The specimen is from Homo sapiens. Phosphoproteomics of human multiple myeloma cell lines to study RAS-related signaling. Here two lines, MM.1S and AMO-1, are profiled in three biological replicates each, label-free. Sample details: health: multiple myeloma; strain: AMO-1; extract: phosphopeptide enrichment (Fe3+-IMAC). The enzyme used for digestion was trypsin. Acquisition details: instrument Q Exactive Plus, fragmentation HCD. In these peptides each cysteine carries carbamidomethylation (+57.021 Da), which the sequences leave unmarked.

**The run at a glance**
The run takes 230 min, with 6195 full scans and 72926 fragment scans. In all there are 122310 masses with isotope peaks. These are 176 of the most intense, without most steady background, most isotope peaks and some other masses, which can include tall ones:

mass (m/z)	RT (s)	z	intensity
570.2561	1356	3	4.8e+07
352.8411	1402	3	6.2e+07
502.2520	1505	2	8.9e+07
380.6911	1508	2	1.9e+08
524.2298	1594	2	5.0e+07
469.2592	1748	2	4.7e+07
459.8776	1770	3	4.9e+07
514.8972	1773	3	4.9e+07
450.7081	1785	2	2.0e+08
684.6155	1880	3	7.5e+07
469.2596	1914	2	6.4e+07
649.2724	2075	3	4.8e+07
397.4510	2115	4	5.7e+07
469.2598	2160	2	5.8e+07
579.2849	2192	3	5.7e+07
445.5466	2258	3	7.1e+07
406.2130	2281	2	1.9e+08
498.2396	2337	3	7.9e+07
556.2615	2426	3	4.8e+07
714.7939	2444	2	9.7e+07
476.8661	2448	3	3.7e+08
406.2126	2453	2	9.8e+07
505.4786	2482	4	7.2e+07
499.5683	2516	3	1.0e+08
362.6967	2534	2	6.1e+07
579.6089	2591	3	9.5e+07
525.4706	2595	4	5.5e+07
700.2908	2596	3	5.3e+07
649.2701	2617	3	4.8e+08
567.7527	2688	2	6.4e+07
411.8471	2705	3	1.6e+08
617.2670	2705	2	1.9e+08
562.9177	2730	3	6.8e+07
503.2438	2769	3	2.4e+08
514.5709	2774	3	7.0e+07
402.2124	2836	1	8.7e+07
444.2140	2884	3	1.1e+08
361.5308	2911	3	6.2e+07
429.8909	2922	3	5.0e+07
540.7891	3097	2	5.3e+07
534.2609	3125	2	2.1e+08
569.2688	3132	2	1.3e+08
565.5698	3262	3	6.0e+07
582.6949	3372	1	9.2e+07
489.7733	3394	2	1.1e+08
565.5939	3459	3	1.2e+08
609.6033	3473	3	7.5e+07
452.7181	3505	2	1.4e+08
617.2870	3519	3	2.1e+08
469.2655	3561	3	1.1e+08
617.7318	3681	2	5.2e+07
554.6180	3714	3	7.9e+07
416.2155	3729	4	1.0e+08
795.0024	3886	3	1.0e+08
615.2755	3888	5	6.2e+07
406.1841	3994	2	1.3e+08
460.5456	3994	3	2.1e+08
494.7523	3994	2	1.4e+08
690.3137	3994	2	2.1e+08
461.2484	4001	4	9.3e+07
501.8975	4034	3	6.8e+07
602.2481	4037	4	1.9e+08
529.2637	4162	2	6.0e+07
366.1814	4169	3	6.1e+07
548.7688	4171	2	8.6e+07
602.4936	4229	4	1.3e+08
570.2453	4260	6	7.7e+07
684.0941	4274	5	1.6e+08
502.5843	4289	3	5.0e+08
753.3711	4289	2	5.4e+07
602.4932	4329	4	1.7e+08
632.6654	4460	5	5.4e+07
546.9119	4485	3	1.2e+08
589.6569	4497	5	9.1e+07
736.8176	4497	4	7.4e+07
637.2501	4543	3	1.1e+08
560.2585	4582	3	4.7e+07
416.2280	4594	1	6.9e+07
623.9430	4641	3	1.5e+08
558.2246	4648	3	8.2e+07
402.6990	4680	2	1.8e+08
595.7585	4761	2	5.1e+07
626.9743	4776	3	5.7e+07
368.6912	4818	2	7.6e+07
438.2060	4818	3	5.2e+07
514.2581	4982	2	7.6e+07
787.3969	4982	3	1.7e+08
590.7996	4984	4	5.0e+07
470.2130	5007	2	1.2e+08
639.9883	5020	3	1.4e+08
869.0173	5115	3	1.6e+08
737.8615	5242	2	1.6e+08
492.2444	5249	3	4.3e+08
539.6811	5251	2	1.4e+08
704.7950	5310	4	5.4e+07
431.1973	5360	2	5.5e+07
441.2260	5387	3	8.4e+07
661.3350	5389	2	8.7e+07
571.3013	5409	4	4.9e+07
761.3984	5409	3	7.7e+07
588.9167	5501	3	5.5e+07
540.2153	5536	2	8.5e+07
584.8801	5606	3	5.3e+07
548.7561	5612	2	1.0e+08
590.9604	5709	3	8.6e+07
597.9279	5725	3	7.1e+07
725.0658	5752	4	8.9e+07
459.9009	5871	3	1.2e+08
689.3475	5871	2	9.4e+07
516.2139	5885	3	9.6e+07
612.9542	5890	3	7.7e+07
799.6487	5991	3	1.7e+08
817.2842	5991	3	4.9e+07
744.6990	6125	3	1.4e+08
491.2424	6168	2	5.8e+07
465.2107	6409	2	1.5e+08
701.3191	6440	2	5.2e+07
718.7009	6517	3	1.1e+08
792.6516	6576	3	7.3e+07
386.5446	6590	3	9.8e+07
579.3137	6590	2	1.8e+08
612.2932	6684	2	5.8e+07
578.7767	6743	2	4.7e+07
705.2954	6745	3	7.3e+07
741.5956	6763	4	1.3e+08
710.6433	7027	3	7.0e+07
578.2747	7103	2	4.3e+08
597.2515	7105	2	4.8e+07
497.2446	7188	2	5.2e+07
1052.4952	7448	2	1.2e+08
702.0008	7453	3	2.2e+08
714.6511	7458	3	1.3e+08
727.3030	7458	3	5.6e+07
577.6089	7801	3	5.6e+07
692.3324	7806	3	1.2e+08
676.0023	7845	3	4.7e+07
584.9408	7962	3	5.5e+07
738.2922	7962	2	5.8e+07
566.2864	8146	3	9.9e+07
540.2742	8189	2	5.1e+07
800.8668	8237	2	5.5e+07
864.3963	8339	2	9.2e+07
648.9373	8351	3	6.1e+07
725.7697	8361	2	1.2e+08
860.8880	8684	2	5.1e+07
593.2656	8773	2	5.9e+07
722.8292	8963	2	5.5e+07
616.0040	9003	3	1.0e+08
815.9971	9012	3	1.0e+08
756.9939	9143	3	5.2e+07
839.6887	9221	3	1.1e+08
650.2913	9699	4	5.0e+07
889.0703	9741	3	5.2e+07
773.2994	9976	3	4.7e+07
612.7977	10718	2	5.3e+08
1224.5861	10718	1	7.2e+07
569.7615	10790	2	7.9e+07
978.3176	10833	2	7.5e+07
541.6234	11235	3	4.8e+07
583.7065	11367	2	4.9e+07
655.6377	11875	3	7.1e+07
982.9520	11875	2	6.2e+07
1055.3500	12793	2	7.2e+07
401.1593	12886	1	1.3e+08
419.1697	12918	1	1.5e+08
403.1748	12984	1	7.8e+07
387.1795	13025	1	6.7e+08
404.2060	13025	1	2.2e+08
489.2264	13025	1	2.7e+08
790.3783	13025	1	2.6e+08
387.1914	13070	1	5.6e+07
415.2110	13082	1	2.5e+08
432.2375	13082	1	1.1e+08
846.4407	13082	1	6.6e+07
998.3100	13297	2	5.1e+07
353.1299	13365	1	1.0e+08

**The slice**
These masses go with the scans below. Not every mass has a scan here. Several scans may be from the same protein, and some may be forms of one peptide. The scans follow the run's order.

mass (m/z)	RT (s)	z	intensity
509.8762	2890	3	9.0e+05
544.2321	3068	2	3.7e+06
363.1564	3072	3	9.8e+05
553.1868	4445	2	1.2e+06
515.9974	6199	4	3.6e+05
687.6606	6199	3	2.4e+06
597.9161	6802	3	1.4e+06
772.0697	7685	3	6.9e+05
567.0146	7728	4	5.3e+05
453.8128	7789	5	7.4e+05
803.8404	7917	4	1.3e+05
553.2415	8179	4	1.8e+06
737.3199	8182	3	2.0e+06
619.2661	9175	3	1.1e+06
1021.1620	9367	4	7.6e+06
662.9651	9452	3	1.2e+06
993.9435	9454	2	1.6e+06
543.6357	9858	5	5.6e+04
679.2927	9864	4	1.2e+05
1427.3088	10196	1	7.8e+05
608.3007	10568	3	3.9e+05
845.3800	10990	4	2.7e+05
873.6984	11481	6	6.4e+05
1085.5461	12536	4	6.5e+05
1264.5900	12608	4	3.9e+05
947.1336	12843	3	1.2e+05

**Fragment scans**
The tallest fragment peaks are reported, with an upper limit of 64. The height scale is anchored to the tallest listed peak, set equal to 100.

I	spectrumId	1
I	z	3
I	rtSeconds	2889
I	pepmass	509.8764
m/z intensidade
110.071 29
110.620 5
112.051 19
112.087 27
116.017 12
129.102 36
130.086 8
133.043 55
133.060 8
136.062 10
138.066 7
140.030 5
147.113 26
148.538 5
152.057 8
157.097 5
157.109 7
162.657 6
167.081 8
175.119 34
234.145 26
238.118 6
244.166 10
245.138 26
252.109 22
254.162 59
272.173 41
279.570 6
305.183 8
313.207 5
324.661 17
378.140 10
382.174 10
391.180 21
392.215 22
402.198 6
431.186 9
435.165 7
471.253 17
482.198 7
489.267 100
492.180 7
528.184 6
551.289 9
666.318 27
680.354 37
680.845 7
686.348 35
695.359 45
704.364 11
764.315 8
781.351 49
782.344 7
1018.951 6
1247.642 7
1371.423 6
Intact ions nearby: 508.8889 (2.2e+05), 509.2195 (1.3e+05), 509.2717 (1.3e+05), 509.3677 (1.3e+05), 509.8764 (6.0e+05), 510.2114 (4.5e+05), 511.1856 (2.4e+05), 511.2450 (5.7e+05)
Suggested sequence: RPIS(ph)DDDCPSASK 99%
From: E3 ubiquitin-protein ligase UHRF2 (UHRF2, Q96PU4)
Interpreted peaks: 147.113 [y1], 234.145 [y2], 305.183 [y3], 392.215 [y4], 489.267 [y5], 245.138 [y5++], 254.162 [b2], 129.102 [y1-H2O], 130.086 [y1-NH3], 471.253 [y5-H2O], 175.119 [b3-H2O++], 551.289 [b5-H3PO4], 666.318 [b6-H3PO4], 781.351 [b7-H3PO4], 391.180 [b7-H3PO4++], 764.315 [prec++], 378.140 [int. PIS(ph)], 112.087 [imm. R-NH3], 133.043 [imm. C(cam)]

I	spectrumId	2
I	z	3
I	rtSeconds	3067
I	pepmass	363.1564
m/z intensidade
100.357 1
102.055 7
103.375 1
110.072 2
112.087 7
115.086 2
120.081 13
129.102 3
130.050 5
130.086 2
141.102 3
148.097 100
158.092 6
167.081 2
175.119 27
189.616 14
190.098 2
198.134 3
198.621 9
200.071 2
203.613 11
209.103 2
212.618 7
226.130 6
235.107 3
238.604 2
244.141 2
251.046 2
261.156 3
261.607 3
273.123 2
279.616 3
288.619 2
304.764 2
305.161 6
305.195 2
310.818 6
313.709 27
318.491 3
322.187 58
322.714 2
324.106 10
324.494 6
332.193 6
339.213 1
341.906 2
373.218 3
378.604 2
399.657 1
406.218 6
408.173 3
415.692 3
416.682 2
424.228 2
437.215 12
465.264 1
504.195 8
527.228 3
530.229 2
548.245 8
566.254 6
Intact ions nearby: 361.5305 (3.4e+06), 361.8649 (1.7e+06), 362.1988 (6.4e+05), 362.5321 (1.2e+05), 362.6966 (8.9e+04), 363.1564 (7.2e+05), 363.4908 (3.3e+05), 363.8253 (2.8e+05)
Suggested sequence: RS(ph)PTEDFR 95%
From: RNA-binding protein 12B (RBM12B, Q8IXT5)
Interpreted peaks: 175.119 [y1], 322.187 [y2], 437.215 [y3], 566.254 [y4], 324.106 [b2], 261.607 [b4++], 158.092 [y1-NH3], 305.161 [y2-NH3], 548.245 [y4-H2O], 226.130 [b2-H3PO4], 424.228 [b4-H3PO4], 504.195 [b4-H2O], 212.618 [b4-H3PO4++], 102.055 [imm. E], 112.087 [imm. R-NH3], 120.081 [imm. F]

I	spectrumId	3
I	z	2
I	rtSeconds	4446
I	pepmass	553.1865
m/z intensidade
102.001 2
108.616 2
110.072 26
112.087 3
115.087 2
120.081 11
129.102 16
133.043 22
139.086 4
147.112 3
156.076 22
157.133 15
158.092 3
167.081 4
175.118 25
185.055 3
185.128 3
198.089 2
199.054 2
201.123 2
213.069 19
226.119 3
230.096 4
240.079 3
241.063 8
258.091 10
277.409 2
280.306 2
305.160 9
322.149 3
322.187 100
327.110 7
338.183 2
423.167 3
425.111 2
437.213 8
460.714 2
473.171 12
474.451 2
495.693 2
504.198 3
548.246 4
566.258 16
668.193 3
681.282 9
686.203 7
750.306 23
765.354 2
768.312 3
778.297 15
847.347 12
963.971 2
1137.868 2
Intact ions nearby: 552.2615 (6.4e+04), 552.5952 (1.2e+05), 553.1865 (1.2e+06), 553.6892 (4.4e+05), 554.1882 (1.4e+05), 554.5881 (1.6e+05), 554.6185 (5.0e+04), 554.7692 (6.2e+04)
Suggested sequence: CPS(ph)DEDFR 99%
From: RNA-binding protein 12B (RBM12B, Q8IXT5)
Interpreted peaks: 175.118 [y1], 322.187 [y2], 437.213 [y3], 566.258 [y4], 681.282 [y5], 473.171 [y7++], 258.091 [b2], 158.092 [y1-NH3], 305.160 [y2-NH3], 548.246 [y4-H2O], 750.306 [y6-H3PO4], 240.079 [b2-H2O], 327.110 [b3-H3PO4], 686.203 [b6-H3PO4], 133.043 [a1], 230.096 [a2], 504.198 [prec-H3PO4++], 112.087 [imm. R-NH3], 120.081 [imm. F]

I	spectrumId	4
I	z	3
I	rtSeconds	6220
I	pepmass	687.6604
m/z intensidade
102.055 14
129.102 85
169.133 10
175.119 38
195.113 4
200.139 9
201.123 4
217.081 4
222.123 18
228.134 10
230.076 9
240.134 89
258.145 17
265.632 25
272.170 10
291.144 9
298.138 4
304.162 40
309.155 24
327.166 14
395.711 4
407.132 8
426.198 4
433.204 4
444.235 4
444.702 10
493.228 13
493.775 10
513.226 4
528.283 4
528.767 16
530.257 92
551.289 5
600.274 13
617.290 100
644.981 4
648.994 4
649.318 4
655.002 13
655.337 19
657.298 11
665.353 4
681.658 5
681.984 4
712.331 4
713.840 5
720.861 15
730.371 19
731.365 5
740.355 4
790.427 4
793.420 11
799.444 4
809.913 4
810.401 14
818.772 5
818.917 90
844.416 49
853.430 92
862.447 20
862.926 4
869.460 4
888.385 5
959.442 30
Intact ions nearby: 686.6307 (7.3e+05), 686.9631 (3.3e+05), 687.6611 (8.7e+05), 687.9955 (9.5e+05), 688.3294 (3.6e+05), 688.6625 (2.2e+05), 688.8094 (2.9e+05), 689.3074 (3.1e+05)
Suggested sequence: EKS(ph)PVREPVDNLSPEER 99%
From: Probable RNA-binding protein 23 (RBM23, Q86U06)
Interpreted peaks: 175.119 [y1], 304.162 [y2], 433.204 [y3], 530.257 [y4], 265.632 [y4++], 617.290 [y5], 730.371 [y6], 844.416 [y7], 959.442 [y8], 720.861 [y12++], 818.917 [y14++], 258.145 [b2], 513.226 [y4-NH3], 809.913 [y14-H2O++], 810.401 [y14-NH3++], 853.430 [y15-H3PO4++], 240.134 [b2-H2O], 327.166 [b3-H3PO4], 407.132 [b3-H2O], 444.702 [b7-H2O++], 493.228 [b8-H2O++], 657.298 [b11-H2O++], 713.840 [b12-H2O++], 102.055 [a1], 655.002 [prec-H3PO4+++], 681.658 [prec-H2O+++], 681.984 [prec-NH3+++], 200.139 [int. NL-CO], 201.123 [int. LS], 228.134 [int. NL], 230.076 [int. DN], 426.198 [int. PVDN], 655.337 [prec-H3PO4+++ iso1]

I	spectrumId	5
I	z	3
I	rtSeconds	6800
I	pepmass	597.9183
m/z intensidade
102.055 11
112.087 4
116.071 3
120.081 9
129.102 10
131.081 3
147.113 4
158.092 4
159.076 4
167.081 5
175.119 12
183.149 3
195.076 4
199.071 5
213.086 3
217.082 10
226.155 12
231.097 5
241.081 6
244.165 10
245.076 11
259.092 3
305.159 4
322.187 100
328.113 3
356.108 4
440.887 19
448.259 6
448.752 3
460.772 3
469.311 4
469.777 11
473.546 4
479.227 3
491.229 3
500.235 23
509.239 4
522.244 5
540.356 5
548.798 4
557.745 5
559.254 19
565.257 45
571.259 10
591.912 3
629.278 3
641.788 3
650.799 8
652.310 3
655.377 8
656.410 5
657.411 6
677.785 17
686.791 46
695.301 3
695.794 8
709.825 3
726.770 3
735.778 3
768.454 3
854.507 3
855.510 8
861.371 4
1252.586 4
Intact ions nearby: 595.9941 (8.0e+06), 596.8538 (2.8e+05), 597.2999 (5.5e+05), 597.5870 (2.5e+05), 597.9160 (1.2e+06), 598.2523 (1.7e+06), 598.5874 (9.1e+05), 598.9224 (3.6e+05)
Suggested sequence: EEDFRRPS(ph)EEDFR 99%
From: RNA-binding protein 12B (RBM12B, Q8IXT5)
Interpreted peaks: 175.119 [y1], 322.187 [y2], 695.301 [y5], 473.546 [y10+++], 259.092 [b2], 735.778 [b11++], 158.092 [y1-NH3], 305.159 [y2-NH3], 861.371 [y7-H3PO4], 509.239 [y8-H3PO4++], 241.081 [b2-H2O], 356.108 [b3-H2O], 500.235 [b8-H3PO4++], 629.278 [b10-H3PO4++], 686.791 [b11-H3PO4++], 726.770 [b11-H2O++], 102.055 [a1], 231.097 [a2], 565.257 [prec-H3PO4+++], 591.912 [prec-H2O+++], 217.082 [int. ED-CO], 245.076 [int. ED], 112.087 [imm. R-NH3], 120.081 [imm. F]

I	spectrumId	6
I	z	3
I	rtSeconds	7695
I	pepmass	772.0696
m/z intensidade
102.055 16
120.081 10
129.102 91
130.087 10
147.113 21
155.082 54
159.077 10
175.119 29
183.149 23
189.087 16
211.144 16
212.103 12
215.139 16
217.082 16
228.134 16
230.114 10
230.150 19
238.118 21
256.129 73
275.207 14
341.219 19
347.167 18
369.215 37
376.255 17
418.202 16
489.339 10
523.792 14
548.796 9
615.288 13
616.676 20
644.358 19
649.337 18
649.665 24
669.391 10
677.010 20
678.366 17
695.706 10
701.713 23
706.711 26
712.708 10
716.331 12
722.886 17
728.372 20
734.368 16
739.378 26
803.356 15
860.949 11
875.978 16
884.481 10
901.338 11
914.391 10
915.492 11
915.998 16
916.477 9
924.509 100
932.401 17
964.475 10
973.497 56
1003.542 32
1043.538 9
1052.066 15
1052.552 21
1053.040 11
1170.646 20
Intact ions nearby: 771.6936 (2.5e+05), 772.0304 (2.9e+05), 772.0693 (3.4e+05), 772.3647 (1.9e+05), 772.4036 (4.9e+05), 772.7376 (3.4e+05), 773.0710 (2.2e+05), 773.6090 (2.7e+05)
Suggested sequence: IPGTPGAGGRLS(ph)PENNQVLTKK 90%
From: Transcription initiation factor TFIID subunit 12 (TAF12, Q16514)
Interpreted peaks: 147.113 [y1], 275.207 [y2], 376.255 [y3], 489.339 [y4], 1170.646 [y10], 973.497 [y18++], 734.368 [y21+++], 211.144 [b2], 369.215 [b4], 129.102 [y1-H2O], 130.087 [y1-NH3], 875.978 [y17-H3PO4++], 924.509 [y18-H3PO4++], 1003.542 [y20-H3PO4++], 1052.066 [y21-H3PO4++], 523.792 [b12-H3PO4++], 183.149 [a2], 341.219 [a4], 238.118 [int. PGT-H2O], 256.129 [int. PGT], 102.055 [imm. E]

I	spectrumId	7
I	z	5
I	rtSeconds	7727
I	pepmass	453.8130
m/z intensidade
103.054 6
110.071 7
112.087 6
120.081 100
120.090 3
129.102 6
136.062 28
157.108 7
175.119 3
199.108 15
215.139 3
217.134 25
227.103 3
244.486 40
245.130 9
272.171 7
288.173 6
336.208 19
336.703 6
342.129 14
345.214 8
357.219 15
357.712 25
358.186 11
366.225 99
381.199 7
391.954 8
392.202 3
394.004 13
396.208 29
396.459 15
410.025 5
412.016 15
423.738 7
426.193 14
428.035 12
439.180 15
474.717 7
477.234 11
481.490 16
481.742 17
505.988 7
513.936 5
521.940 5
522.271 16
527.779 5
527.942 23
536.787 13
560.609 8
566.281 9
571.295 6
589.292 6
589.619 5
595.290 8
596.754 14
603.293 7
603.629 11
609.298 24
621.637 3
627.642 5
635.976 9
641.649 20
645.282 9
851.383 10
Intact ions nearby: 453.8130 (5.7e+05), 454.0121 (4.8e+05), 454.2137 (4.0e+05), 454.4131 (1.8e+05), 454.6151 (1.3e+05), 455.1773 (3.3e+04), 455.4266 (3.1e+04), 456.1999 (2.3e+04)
Suggested sequence: FPPEDFRHS(ph)PEDFRRPR 99%
From: RNA-binding protein 12B (RBM12B, Q8IXT5)
Interpreted peaks: 175.119 [y1], 272.171 [y2], 366.225 [y5++], 244.486 [y5+++], 423.738 [y6++], 536.787 [y8++], 358.186 [y8+++], 560.609 [y12+++], 245.130 [b2], 157.108 [y1-H2O], 357.712 [y5-NH3++], 527.779 [y8-H2O++], 571.295 [y9-H3PO4++], 217.134 [a2], 199.108 [int. PE-CO], 227.103 [int. PE], 342.129 [int. PED], 439.180 [int. PPED], 110.071 [imm. H], 112.087 [imm. R-NH3], 120.081 [imm. F]

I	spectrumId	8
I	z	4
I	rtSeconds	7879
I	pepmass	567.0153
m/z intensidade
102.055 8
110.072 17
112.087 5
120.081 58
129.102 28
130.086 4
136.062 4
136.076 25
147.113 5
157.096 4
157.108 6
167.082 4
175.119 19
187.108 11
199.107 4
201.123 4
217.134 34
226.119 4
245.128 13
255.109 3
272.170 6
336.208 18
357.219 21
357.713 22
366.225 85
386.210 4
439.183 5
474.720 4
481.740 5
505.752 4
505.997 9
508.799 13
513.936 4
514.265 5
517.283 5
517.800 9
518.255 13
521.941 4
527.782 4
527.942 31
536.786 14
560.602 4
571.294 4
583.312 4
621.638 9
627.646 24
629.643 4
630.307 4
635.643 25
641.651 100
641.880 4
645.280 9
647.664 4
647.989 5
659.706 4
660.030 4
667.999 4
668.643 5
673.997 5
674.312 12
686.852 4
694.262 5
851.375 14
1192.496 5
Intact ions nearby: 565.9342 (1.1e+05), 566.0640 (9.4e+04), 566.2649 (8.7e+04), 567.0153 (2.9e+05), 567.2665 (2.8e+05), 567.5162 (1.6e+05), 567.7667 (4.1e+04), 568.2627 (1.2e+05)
Same neutral mass as scan 7, in a different charge state, but 3 min later. Recurring here: that scan's b2, y1, y2, y5++, y8++ and y12+++.
Suggested sequence: FPPEDFRHS(ph)PEDFRRPR 90%
From: RNA-binding protein 12B (RBM12B, Q8IXT5)
Interpreted peaks: 175.119 [y1], 272.170 [y2], 366.225 [y5++], 536.786 [y8++], 560.602 [y12+++], 674.312 [y15+++], 245.128 [b2], 157.108 [y1-H2O], 357.713 [y5-NH3++], 527.782 [y8-H2O++], 571.294 [y9-H3PO4++], 217.134 [a2], 439.183 [int. PPED], 102.055 [imm. E], 110.072 [imm. H], 112.087 [imm. R-NH3], 120.081 [imm. F]

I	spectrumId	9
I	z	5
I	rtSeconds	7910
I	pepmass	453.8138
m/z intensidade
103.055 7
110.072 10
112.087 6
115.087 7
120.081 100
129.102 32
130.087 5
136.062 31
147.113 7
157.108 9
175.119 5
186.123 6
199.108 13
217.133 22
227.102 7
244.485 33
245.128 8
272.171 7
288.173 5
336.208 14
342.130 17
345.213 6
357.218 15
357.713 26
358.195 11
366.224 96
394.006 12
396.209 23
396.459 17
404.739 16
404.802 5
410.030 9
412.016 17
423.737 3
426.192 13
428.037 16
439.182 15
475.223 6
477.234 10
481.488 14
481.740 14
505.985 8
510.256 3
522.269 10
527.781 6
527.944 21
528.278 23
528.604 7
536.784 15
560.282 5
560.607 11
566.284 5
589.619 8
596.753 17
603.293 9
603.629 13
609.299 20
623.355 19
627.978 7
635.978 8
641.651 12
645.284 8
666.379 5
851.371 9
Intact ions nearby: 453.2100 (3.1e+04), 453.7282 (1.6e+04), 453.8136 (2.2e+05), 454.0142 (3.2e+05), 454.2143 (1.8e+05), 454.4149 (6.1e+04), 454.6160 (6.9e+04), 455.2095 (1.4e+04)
The same neutral mass as scan 8, in a different charge state. The peaks in common include scan 8's b2, y1, y2, y5++, y8++ and y12+++.
Suggested sequence: FPPEDFRHS(ph)PEDFRRPR 90%
From: RNA-binding protein 12B (RBM12B, Q8IXT5)
Interpreted peaks: 175.119 [y1], 272.171 [y2], 366.224 [y5++], 244.485 [y5+++], 423.737 [y6++], 536.784 [y8++], 358.195 [y8+++], 560.607 [y12+++], 245.128 [b2], 157.108 [y1-H2O], 357.713 [y5-NH3++], 527.781 [y8-H2O++], 217.133 [a2], 342.130 [int. PED], 439.182 [int. PPED], 110.072 [imm. H], 112.087 [imm. R-NH3], 120.081 [imm. F]

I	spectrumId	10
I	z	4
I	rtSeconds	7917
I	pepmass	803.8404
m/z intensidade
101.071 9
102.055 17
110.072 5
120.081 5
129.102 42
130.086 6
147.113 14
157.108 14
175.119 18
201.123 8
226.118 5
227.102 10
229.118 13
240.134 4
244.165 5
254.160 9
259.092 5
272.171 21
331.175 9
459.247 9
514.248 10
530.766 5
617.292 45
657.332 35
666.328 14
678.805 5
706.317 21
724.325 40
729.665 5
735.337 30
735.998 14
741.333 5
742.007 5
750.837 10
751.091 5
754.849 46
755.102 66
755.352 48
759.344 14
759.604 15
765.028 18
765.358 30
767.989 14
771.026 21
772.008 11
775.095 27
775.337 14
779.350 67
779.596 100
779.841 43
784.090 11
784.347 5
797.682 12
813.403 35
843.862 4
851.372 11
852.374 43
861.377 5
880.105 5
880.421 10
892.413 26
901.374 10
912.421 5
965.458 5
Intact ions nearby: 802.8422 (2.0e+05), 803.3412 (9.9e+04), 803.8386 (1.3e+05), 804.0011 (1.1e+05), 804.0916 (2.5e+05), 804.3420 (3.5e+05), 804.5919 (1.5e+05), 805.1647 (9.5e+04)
Suggested sequence: RPPEEDFRHS(ph)PEEDFRQS(ph)PQEHFR 90%
From: RNA-binding protein 12B (RBM12B, Q8IXT5)
Interpreted peaks: 175.119 [y1], 459.247 [y3], 813.403 [y6], 706.317 [y10++], 254.160 [b2], 724.325 [b6], 514.248 [b8++], 843.862 [b13++], 901.374 [b14++], 157.108 [y1-H2O], 657.332 [y10-H3PO4++], 892.413 [y14-H3PO4++], 617.292 [b10-H3PO4++], 852.374 [b14-H3PO4++], 779.350 [prec-H3PO4++++], 101.071 [imm. Q], 102.055 [imm. E], 110.072 [imm. H], 120.081 [imm. F], 779.596 [prec-H3PO4++++ iso1], 779.841 [prec-H3PO4++++ iso2]

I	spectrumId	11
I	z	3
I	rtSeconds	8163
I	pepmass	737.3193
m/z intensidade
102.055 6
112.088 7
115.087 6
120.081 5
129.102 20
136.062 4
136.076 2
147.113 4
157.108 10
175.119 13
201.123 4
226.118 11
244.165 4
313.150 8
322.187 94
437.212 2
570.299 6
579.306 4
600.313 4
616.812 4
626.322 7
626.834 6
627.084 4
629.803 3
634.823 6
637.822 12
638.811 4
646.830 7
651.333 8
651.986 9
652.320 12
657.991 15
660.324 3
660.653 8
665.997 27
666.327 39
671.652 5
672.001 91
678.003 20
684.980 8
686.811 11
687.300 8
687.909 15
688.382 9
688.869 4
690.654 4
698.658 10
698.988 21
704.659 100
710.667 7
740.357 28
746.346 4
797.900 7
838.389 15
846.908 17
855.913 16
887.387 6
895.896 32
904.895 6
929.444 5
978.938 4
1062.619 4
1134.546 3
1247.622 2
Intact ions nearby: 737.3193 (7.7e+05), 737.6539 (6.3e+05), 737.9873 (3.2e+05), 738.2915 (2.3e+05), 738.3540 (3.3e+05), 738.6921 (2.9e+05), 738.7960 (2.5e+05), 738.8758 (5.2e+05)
Against scan 2, the neutral mass is about 1122.49 Da heavier. Shared peaks include scan 2's y1, y2 and y3.
Suggested sequence: RPLEEDFRRS(ph)PT(ph)EDFR 90%
From: RNA-binding protein 12B (RBM12B, Q8IXT5)
Interpreted peaks: 175.119 [y1], 322.187 [y2], 437.212 [y3], 740.357 [b6], 600.313 [b9++], 157.108 [y1-H2O], 746.346 [y6-H3PO4], 686.811 [y10-H3PO4++], 634.823 [b10-H3PO4++], 838.389 [b13-H3PO4++], 895.896 [b14-H3PO4++], 704.659 [prec-H3PO4+++], 102.055 [imm. E], 112.088 [imm. R-NH3], 120.081 [imm. F]

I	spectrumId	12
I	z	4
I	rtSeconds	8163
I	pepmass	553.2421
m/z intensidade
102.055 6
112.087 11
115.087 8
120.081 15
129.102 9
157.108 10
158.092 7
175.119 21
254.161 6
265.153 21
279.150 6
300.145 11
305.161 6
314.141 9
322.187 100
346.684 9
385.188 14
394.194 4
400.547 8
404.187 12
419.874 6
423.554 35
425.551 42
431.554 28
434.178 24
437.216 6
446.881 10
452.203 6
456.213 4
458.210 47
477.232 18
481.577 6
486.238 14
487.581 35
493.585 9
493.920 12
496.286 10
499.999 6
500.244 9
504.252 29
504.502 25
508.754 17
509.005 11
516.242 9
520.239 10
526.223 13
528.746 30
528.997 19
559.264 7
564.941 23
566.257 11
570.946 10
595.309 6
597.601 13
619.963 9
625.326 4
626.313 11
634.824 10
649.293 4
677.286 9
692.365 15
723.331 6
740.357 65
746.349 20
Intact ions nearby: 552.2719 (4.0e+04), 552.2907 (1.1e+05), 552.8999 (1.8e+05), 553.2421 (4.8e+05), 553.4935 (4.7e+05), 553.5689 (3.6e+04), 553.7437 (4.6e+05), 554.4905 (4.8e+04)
Same neutral mass as scan 11, at another charge and at about the same time. Recurring here: that scan's b6, y1, y2 and y3.
Suggested sequence: RPLEEDFRRS(ph)PT(ph)EDFR 99%
From: RNA-binding protein 12B (RBM12B, Q8IXT5)
Interpreted peaks: 175.119 [y1], 322.187 [y2], 437.216 [y3], 566.257 [y4], 254.161 [b2], 496.286 [b4], 625.326 [b5], 740.357 [b6], 400.547 [b9+++], 456.213 [b10+++], 157.108 [y1-H2O], 158.092 [y1-NH3], 305.161 [y2-NH3], 649.293 [y5-H3PO4], 746.349 [y6-H3PO4], 723.331 [b6-NH3], 634.824 [b10-H3PO4++], 528.746 [prec-H3PO4++++], 102.055 [imm. E], 112.087 [imm. R-NH3], 120.081 [imm. F], 528.997 [prec-H3PO4++++ iso1]

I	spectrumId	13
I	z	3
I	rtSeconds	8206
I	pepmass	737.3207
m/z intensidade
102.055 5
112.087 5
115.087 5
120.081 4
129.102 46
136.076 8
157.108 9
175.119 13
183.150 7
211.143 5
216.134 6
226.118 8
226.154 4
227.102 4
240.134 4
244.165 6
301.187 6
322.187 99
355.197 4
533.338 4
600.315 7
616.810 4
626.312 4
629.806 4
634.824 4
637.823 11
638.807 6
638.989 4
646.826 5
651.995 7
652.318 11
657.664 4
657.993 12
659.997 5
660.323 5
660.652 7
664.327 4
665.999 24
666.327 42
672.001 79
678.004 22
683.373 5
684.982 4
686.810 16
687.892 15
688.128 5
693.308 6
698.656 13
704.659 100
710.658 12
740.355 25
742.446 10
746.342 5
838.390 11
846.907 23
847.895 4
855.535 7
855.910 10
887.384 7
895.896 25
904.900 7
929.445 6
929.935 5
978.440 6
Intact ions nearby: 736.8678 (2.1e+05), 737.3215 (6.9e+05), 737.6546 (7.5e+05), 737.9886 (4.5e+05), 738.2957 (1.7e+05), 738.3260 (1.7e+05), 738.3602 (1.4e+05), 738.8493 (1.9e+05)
The same neutral mass as scan 12, in a different charge state. Shared peaks include that scan's b6, y1 and y2.
Suggested sequence: RPLEEDFRRS(ph)PT(ph)EDFR 90%
From: RNA-binding protein 12B (RBM12B, Q8IXT5)
Interpreted peaks: 175.119 [y1], 322.187 [y2], 740.355 [b6], 600.315 [b9++], 887.384 [b13++], 157.108 [y1-H2O], 746.342 [y6-H3PO4], 686.810 [y10-H3PO4++], 978.440 [y15-H3PO4++], 240.134 [b4-NH3++], 634.824 [b10-H3PO4++], 838.390 [b13-H3PO4++], 895.896 [b14-H3PO4++], 704.659 [prec-H3PO4+++], 102.055 [imm. E], 112.087 [imm. R-NH3], 120.081 [imm. F]

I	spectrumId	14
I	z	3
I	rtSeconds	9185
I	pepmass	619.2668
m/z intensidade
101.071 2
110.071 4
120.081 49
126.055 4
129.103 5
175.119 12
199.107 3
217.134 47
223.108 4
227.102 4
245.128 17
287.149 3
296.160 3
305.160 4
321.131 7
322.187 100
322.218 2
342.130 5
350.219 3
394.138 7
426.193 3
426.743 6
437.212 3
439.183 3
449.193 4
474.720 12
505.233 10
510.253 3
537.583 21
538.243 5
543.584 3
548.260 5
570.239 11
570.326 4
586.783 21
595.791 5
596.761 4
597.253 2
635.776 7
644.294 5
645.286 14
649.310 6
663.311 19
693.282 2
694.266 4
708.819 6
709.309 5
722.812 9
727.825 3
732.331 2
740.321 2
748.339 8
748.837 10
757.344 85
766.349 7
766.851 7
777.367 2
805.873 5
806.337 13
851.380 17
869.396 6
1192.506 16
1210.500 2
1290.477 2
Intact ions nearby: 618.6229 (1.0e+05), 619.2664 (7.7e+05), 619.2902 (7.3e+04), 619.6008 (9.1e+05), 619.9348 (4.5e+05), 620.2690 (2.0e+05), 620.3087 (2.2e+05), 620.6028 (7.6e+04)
Suggested sequence: FPPEDFRHS(ph)PEDFR 99%
From: RNA-binding protein 12B (RBM12B, Q8IXT5)
Interpreted peaks: 175.119 [y1], 322.187 [y2], 437.212 [y3], 663.311 [y5], 635.776 [y9++], 693.282 [y10++], 806.337 [y12++], 570.239 [y13+++], 245.128 [b2], 597.253 [b9++], 305.160 [y2-NH3], 732.331 [y6-H3PO4], 869.396 [y7-H3PO4], 586.783 [y9-H3PO4++], 644.294 [y10-H3PO4++], 708.819 [y11-H3PO4++], 757.344 [y12-H3PO4++], 805.873 [y13-H3PO4++], 505.233 [b8-NH3++], 548.260 [b9-H3PO4++], 217.134 [a2], 199.107 [int. PE-CO], 227.102 [int. PE], 342.130 [int. PED], 439.183 [int. PPED], 110.071 [imm. H], 120.081 [imm. F]

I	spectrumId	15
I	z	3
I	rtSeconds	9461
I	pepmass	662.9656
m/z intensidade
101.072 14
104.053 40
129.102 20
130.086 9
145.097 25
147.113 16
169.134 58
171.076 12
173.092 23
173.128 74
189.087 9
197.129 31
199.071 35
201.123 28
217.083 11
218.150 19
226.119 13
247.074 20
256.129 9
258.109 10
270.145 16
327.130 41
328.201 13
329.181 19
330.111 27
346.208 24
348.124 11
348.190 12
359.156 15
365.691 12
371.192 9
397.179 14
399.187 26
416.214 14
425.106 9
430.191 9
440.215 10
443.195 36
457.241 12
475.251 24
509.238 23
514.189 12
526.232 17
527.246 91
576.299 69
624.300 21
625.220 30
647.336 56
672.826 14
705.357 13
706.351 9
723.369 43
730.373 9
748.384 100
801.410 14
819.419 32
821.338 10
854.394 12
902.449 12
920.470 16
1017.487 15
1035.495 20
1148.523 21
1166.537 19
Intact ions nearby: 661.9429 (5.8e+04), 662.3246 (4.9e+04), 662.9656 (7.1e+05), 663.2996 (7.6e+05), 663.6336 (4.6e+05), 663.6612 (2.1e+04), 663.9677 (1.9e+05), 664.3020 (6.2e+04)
Suggested sequence: SLS(ph)EQPVMDTATATEQAK 90%; or S(ph)LSEQPVMDTATATEQAK 10%
The fragments leave the site open.
From: Negative elongation factor E (NELFE, P18615)
Interpreted peaks (first sequence): 147.113 [y1], 218.150 [y2], 346.208 [y3], 475.251 [y4], 576.299 [y5], 647.336 [y6], 748.384 [y7], 819.419 [y8], 920.470 [y9], 1035.495 [y10], 1166.537 [y11], 201.123 [b2], 625.220 [b5], 821.338 [b7], 129.102 [y1-H2O], 130.086 [y1-NH3], 328.201 [y3-H2O], 329.181 [y3-NH3], 457.241 [y4-H2O], 730.373 [y7-H2O], 365.691 [y7-H2O++], 801.410 [y8-H2O], 1017.487 [y10-H2O], 1148.523 [y11-H2O], 672.826 [y13-H2O++], 270.145 [b3-H3PO4], 399.187 [b4-H3PO4], 527.246 [b5-H3PO4], 624.300 [b6-H3PO4], 723.369 [b7-H3PO4], 173.128 [a2], 145.097 [int. TA-CO], 169.134 [int. PV-CO], 173.092 [int. TA], 189.087 [int. DT-CO], 197.129 [int. PV], 199.071 [int. DT-H2O], 217.083 [int. DT], 226.119 [int. QP], 247.074 [int. MD], 258.109 [int. EQ], 330.111 [int. MDT-H2O], 348.124 [int. MDT], 359.156 [int. TEQ], 425.106 [int. S(ph)EQ], 430.191 [int. ATEQ], 443.195 [int. PVMD], 101.072 [imm. Q], 104.053 [imm. M]

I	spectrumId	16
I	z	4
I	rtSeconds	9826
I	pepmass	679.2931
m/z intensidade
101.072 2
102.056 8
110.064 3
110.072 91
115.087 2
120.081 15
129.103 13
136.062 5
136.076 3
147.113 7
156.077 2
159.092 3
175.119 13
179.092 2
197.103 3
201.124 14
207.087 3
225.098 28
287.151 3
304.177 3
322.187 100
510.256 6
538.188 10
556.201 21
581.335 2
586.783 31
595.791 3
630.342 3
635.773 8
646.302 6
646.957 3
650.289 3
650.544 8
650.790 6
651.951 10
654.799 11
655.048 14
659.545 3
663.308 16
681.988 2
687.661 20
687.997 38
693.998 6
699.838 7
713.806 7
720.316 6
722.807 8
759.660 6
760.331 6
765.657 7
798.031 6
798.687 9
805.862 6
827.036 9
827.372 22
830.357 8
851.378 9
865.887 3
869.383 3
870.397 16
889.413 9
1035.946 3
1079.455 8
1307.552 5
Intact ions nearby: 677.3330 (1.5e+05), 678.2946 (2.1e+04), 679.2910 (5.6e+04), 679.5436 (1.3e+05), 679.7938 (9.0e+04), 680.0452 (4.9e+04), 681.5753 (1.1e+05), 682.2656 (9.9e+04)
Compared with scan 14, this peptide measures about 858.36 Da heavier. Shared peaks include scan 14's y1, y2, y5 and y9++.
Suggested sequence: HSSEDFRFPPEDFRHS(ph)PEDFR 90%
From: RNA-binding protein 12B (RBM12B, Q8IXT5)
Interpreted peaks: 175.119 [y1], 322.187 [y2], 663.308 [y5], 635.773 [y9++], 720.316 [y16+++], 225.098 [b2], 556.201 [b5], 722.807 [b12++], 304.177 [y2-H2O], 869.383 [y7-H3PO4], 586.783 [y9-H3PO4++], 805.862 [y13-H3PO4++], 207.087 [b2-H2O], 538.188 [b5-H2O], 713.806 [b12-H2O++], 865.887 [b14-NH3++], 197.103 [a2], 654.799 [prec-H3PO4++++], 102.056 [imm. E], 110.072 [imm. H], 120.081 [imm. F], 655.048 [prec-H3PO4++++ iso1]

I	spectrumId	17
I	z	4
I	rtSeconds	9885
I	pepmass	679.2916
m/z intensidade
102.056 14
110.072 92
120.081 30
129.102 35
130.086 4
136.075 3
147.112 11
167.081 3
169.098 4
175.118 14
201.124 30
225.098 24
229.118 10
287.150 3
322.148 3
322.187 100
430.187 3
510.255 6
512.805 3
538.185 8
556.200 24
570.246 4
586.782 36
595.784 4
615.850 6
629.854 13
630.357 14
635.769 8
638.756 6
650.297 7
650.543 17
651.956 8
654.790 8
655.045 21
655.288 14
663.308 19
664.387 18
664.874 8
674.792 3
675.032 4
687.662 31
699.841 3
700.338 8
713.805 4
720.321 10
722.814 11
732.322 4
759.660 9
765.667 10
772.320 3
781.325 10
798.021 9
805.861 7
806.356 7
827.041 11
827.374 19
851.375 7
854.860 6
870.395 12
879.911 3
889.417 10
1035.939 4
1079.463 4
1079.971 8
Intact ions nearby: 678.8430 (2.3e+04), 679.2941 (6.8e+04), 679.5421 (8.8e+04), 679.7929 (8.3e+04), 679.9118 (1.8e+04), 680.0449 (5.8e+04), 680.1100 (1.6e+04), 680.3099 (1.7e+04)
The same precursor as scan 16. Shared peaks include scan 16's b2, b5, b12++, y1, y2, y5, y9++ and y16+++.
Suggested sequence: HSSEDFRFPPEDFRHS(ph)PEDFR 90%
From: RNA-binding protein 12B (RBM12B, Q8IXT5)
Interpreted peaks: 175.118 [y1], 322.187 [y2], 663.308 [y5], 635.769 [y9++], 854.860 [y13++], 570.246 [y13+++], 1079.971 [y16++], 720.321 [y16+++], 225.098 [b2], 556.200 [b5], 430.187 [b7++], 722.814 [b12++], 732.322 [y6-H3PO4], 586.782 [y9-H3PO4++], 805.861 [y13-H3PO4++], 538.185 [b5-H2O], 713.805 [b12-H2O++], 654.790 [prec-H3PO4++++], 674.792 [prec-H2O++++], 675.032 [prec-NH3++++], 102.056 [imm. E], 110.072 [imm. H], 120.081 [imm. F], 655.045 [prec-H3PO4++++ iso1], 806.356 [y13-H3PO4++ iso1]

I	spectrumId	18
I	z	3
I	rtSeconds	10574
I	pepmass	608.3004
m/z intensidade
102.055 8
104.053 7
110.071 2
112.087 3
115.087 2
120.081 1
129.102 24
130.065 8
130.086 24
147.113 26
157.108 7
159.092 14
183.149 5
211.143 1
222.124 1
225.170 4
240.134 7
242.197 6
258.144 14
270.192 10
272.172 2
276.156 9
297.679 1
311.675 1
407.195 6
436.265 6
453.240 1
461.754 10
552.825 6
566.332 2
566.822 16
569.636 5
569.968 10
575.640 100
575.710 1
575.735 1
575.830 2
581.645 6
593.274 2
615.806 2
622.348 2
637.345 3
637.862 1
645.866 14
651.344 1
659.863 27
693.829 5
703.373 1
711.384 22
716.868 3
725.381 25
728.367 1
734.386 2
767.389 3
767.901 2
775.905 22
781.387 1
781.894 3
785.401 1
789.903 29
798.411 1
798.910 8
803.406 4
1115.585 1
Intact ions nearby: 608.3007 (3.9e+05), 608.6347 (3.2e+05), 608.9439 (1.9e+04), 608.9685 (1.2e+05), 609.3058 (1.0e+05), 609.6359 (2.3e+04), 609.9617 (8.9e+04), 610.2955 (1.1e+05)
Suggested sequence: RIPS(ph)WSGRPIWMEK 95%; or RIPSWS(ph)GRPIWMEK 5%
The fragments leave the site open.
From: Serine/threonine-protein kinase D3 (PRKD3, O94806)
Interpreted peaks (first sequence): 147.113 [y1], 276.156 [y2], 407.195 [y3], 593.274 [y4], 803.406 [y6], 270.192 [b2], 615.806 [b10++], 129.102 [y1-H2O], 130.086 [y1-NH3], 258.144 [y2-H2O], 785.401 [y6-H2O], 728.367 [y12-H3PO4++], 436.265 [b4-H3PO4], 622.348 [b5-H3PO4], 311.675 [b5-H3PO4++], 461.754 [b8-H3PO4++], 566.822 [b10-H3PO4++], 659.863 [b11-H3PO4++], 725.381 [b12-H3PO4++], 789.903 [b13-H3PO4++], 242.197 [a2], 575.640 [prec-H3PO4+++], 183.149 [int. IP-CO], 211.143 [int. IP], 102.055 [imm. E], 104.053 [imm. M], 112.087 [imm. R-NH3], 159.092 [imm. W]

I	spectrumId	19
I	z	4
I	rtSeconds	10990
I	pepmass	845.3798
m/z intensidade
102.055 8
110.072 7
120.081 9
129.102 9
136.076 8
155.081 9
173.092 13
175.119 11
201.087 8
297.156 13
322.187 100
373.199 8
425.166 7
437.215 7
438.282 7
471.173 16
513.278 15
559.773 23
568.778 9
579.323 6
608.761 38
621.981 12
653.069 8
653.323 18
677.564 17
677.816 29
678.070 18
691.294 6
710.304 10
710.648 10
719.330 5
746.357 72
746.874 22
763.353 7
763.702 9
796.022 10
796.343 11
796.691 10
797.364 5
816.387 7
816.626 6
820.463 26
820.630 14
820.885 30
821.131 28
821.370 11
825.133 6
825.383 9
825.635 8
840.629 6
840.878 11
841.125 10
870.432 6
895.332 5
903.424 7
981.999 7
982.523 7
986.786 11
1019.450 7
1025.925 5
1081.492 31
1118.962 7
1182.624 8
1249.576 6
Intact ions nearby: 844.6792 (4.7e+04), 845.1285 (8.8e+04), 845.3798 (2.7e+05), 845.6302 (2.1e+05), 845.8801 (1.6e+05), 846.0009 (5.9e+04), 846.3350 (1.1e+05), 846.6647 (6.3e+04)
Suggested sequence: EAPEEDPRLPDNFRPPGEDFRS(ph)PPDDFR as its M+1 isotope 90%
From: RNA-binding protein 12B (RBM12B, Q8IXT5)
Interpreted peaks: 175.119 [y1], 322.187 [y2], 437.215 [y3], 608.761 [y9++], 201.087 [b2], 1249.576 [b11], 1081.492 [b19++], 1019.450 [b26+++], 895.332 [y7-H2O], 559.773 [y9-H3PO4++], 825.383 [b14-NH3++], 102.055 [a1], 173.092 [a2], 820.630 [prec-H3PO4++++], 840.629 [prec-H2O++++], 840.878 [prec-NH3++++], 155.081 [int. PG], 425.166 [int. PPDD], 471.173 [int. FRS(ph)], 579.323 [int. PRLPD], 120.081 [imm. F], 820.885 [prec-H3PO4++++ iso1], 821.131 [prec-H3PO4++++ iso2], 841.125 [prec-NH3++++ iso1]

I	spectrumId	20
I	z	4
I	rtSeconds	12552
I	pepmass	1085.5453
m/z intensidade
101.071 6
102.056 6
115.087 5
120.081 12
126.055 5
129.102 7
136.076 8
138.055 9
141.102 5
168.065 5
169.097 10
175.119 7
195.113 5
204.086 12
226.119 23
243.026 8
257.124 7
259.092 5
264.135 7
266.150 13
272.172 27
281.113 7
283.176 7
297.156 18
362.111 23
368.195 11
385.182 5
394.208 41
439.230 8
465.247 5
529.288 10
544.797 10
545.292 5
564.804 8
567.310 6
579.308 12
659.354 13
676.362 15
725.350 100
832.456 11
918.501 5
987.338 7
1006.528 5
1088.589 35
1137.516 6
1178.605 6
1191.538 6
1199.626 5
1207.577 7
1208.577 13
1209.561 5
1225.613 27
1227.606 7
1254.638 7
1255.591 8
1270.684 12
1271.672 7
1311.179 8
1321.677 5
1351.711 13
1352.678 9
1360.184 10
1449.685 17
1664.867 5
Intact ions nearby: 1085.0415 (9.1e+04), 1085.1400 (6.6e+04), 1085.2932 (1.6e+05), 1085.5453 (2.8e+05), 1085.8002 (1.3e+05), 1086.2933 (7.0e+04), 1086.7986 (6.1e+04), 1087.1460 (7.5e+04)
Suggested sequence: unassigned

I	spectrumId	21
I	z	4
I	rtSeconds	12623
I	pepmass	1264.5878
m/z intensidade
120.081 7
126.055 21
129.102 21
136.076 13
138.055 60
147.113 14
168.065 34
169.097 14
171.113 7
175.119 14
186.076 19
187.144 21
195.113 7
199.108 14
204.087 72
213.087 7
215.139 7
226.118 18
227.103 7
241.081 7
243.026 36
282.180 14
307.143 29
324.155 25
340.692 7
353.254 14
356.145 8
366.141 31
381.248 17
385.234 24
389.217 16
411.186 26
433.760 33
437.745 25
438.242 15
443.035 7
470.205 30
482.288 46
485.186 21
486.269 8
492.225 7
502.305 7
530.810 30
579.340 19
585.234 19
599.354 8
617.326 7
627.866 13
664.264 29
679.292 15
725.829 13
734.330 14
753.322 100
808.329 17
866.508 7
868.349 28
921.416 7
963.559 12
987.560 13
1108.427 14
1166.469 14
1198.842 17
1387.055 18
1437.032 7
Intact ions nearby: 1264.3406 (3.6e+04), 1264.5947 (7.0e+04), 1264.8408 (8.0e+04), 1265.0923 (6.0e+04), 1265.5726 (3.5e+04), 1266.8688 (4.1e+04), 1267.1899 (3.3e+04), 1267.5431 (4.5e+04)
Suggested sequence: unidentified

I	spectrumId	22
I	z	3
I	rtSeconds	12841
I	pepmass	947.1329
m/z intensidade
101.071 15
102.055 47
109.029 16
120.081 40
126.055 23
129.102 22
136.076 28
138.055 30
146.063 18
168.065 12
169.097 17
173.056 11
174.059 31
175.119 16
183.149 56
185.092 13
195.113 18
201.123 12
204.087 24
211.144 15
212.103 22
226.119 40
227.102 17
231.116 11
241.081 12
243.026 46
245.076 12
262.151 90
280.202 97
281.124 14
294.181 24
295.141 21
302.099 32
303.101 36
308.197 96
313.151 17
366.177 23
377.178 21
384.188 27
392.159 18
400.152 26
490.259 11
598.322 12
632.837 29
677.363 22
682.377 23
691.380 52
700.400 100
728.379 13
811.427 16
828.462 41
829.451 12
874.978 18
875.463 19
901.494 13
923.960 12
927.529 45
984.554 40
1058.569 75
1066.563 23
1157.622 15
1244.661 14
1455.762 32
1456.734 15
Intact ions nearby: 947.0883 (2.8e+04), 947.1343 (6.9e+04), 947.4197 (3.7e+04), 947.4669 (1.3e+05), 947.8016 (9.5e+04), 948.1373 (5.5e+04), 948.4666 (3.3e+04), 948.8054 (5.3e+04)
Suggested sequence: (ac)-MEPPIPQSAPLT(ph)PNSVMVQPLLDSR 95%
From: Protein sprouty homolog 4 (SPRY4, Q9C004)
Interpreted peaks: 175.119 [y1], 262.151 [y2], 377.178 [y3], 490.259 [y4], 700.400 [y6], 828.462 [y7], 927.529 [y8], 1058.569 [y9], 1157.622 [y10], 1244.661 [y11], 1455.762 [y13], 728.379 [y13++], 923.960 [y16++], 174.059 [b1], 303.101 [b2], 400.152 [b3], 682.377 [y6-H2O], 811.427 [y7-NH3], 874.978 [y16-H3PO4++], 1066.563 [y20-H3PO4++], 146.063 [a1], 295.141 [int. PQS-H2O], 308.197 [int. PPI], 313.151 [int. PQS], 384.188 [int. PQSA], 392.159 [int. PLT(ph)], 101.071 [imm. Q], 102.055 [imm. E]

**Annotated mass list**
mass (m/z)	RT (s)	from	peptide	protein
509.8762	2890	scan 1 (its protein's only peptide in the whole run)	RPIS(ph)DDDCPSASK	UHRF2 (rests on one peptide)
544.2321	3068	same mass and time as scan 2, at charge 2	RS(ph)PTEDFR	RBM12B
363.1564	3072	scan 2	RS(ph)PTEDFR	RBM12B
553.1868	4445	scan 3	CPS(ph)DEDFR	RBM12B
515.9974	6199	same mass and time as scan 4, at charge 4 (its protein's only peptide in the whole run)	EKS(ph)PVREPVDNLSPEER	RBM23 (rests on one peptide)
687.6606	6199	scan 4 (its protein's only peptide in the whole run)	EKS(ph)PVREPVDNLSPEER	RBM23 (rests on one peptide)
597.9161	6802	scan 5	EEDFRRPS(ph)EEDFR	RBM12B
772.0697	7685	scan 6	IPGTPGAGGRLS(ph)PENNQVLTKK	TAF12
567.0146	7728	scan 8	FPPEDFRHS(ph)PEDFRRPR	RBM12B
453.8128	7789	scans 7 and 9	FPPEDFRHS(ph)PEDFRRPR	RBM12B
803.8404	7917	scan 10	RPPEEDFRHS(ph)PEEDFRQS(ph)PQEHFR	RBM12B
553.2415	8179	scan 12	RPLEEDFRRS(ph)PT(ph)EDFR	RBM12B
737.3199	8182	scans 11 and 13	RPLEEDFRRS(ph)PT(ph)EDFR	RBM12B
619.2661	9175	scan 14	FPPEDFRHS(ph)PEDFR	RBM12B
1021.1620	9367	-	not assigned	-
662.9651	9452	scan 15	SLS(ph)EQPVMDTATATEQAK (site uncertain)	NELFE
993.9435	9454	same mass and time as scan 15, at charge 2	SLS(ph)EQPVMDTATATEQAK (site uncertain)	NELFE
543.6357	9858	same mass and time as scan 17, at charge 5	HSSEDFRFPPEDFRHS(ph)PEDFR	RBM12B
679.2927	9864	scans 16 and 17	HSSEDFRFPPEDFRHS(ph)PEDFR	RBM12B
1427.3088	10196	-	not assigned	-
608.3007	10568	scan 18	RIPS(ph)WSGRPIWMEK (site uncertain)	PRKD3
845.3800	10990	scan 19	EAPEEDPRLPDNFRPPGEDFRS(ph)PPDDFR as its M+1 isotope	RBM12B
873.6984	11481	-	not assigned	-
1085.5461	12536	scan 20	not assigned	-
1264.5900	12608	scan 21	not assigned	-
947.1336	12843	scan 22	(ac)-MEPPIPQSAPLT(ph)PNSVMVQPLLDSR	SPRY4

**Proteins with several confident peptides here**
- Scans 2, 3, 5, 7, 8, 9, 10, 11, 12, 13, 14, 16, 17 and 19: 9 peptides of RNA-binding protein 12B (RBM12B, Q8IXT5). These scans cover residues 560-596, 629-644, 701-724, 837-844 and 853-880 of its 1001 residues.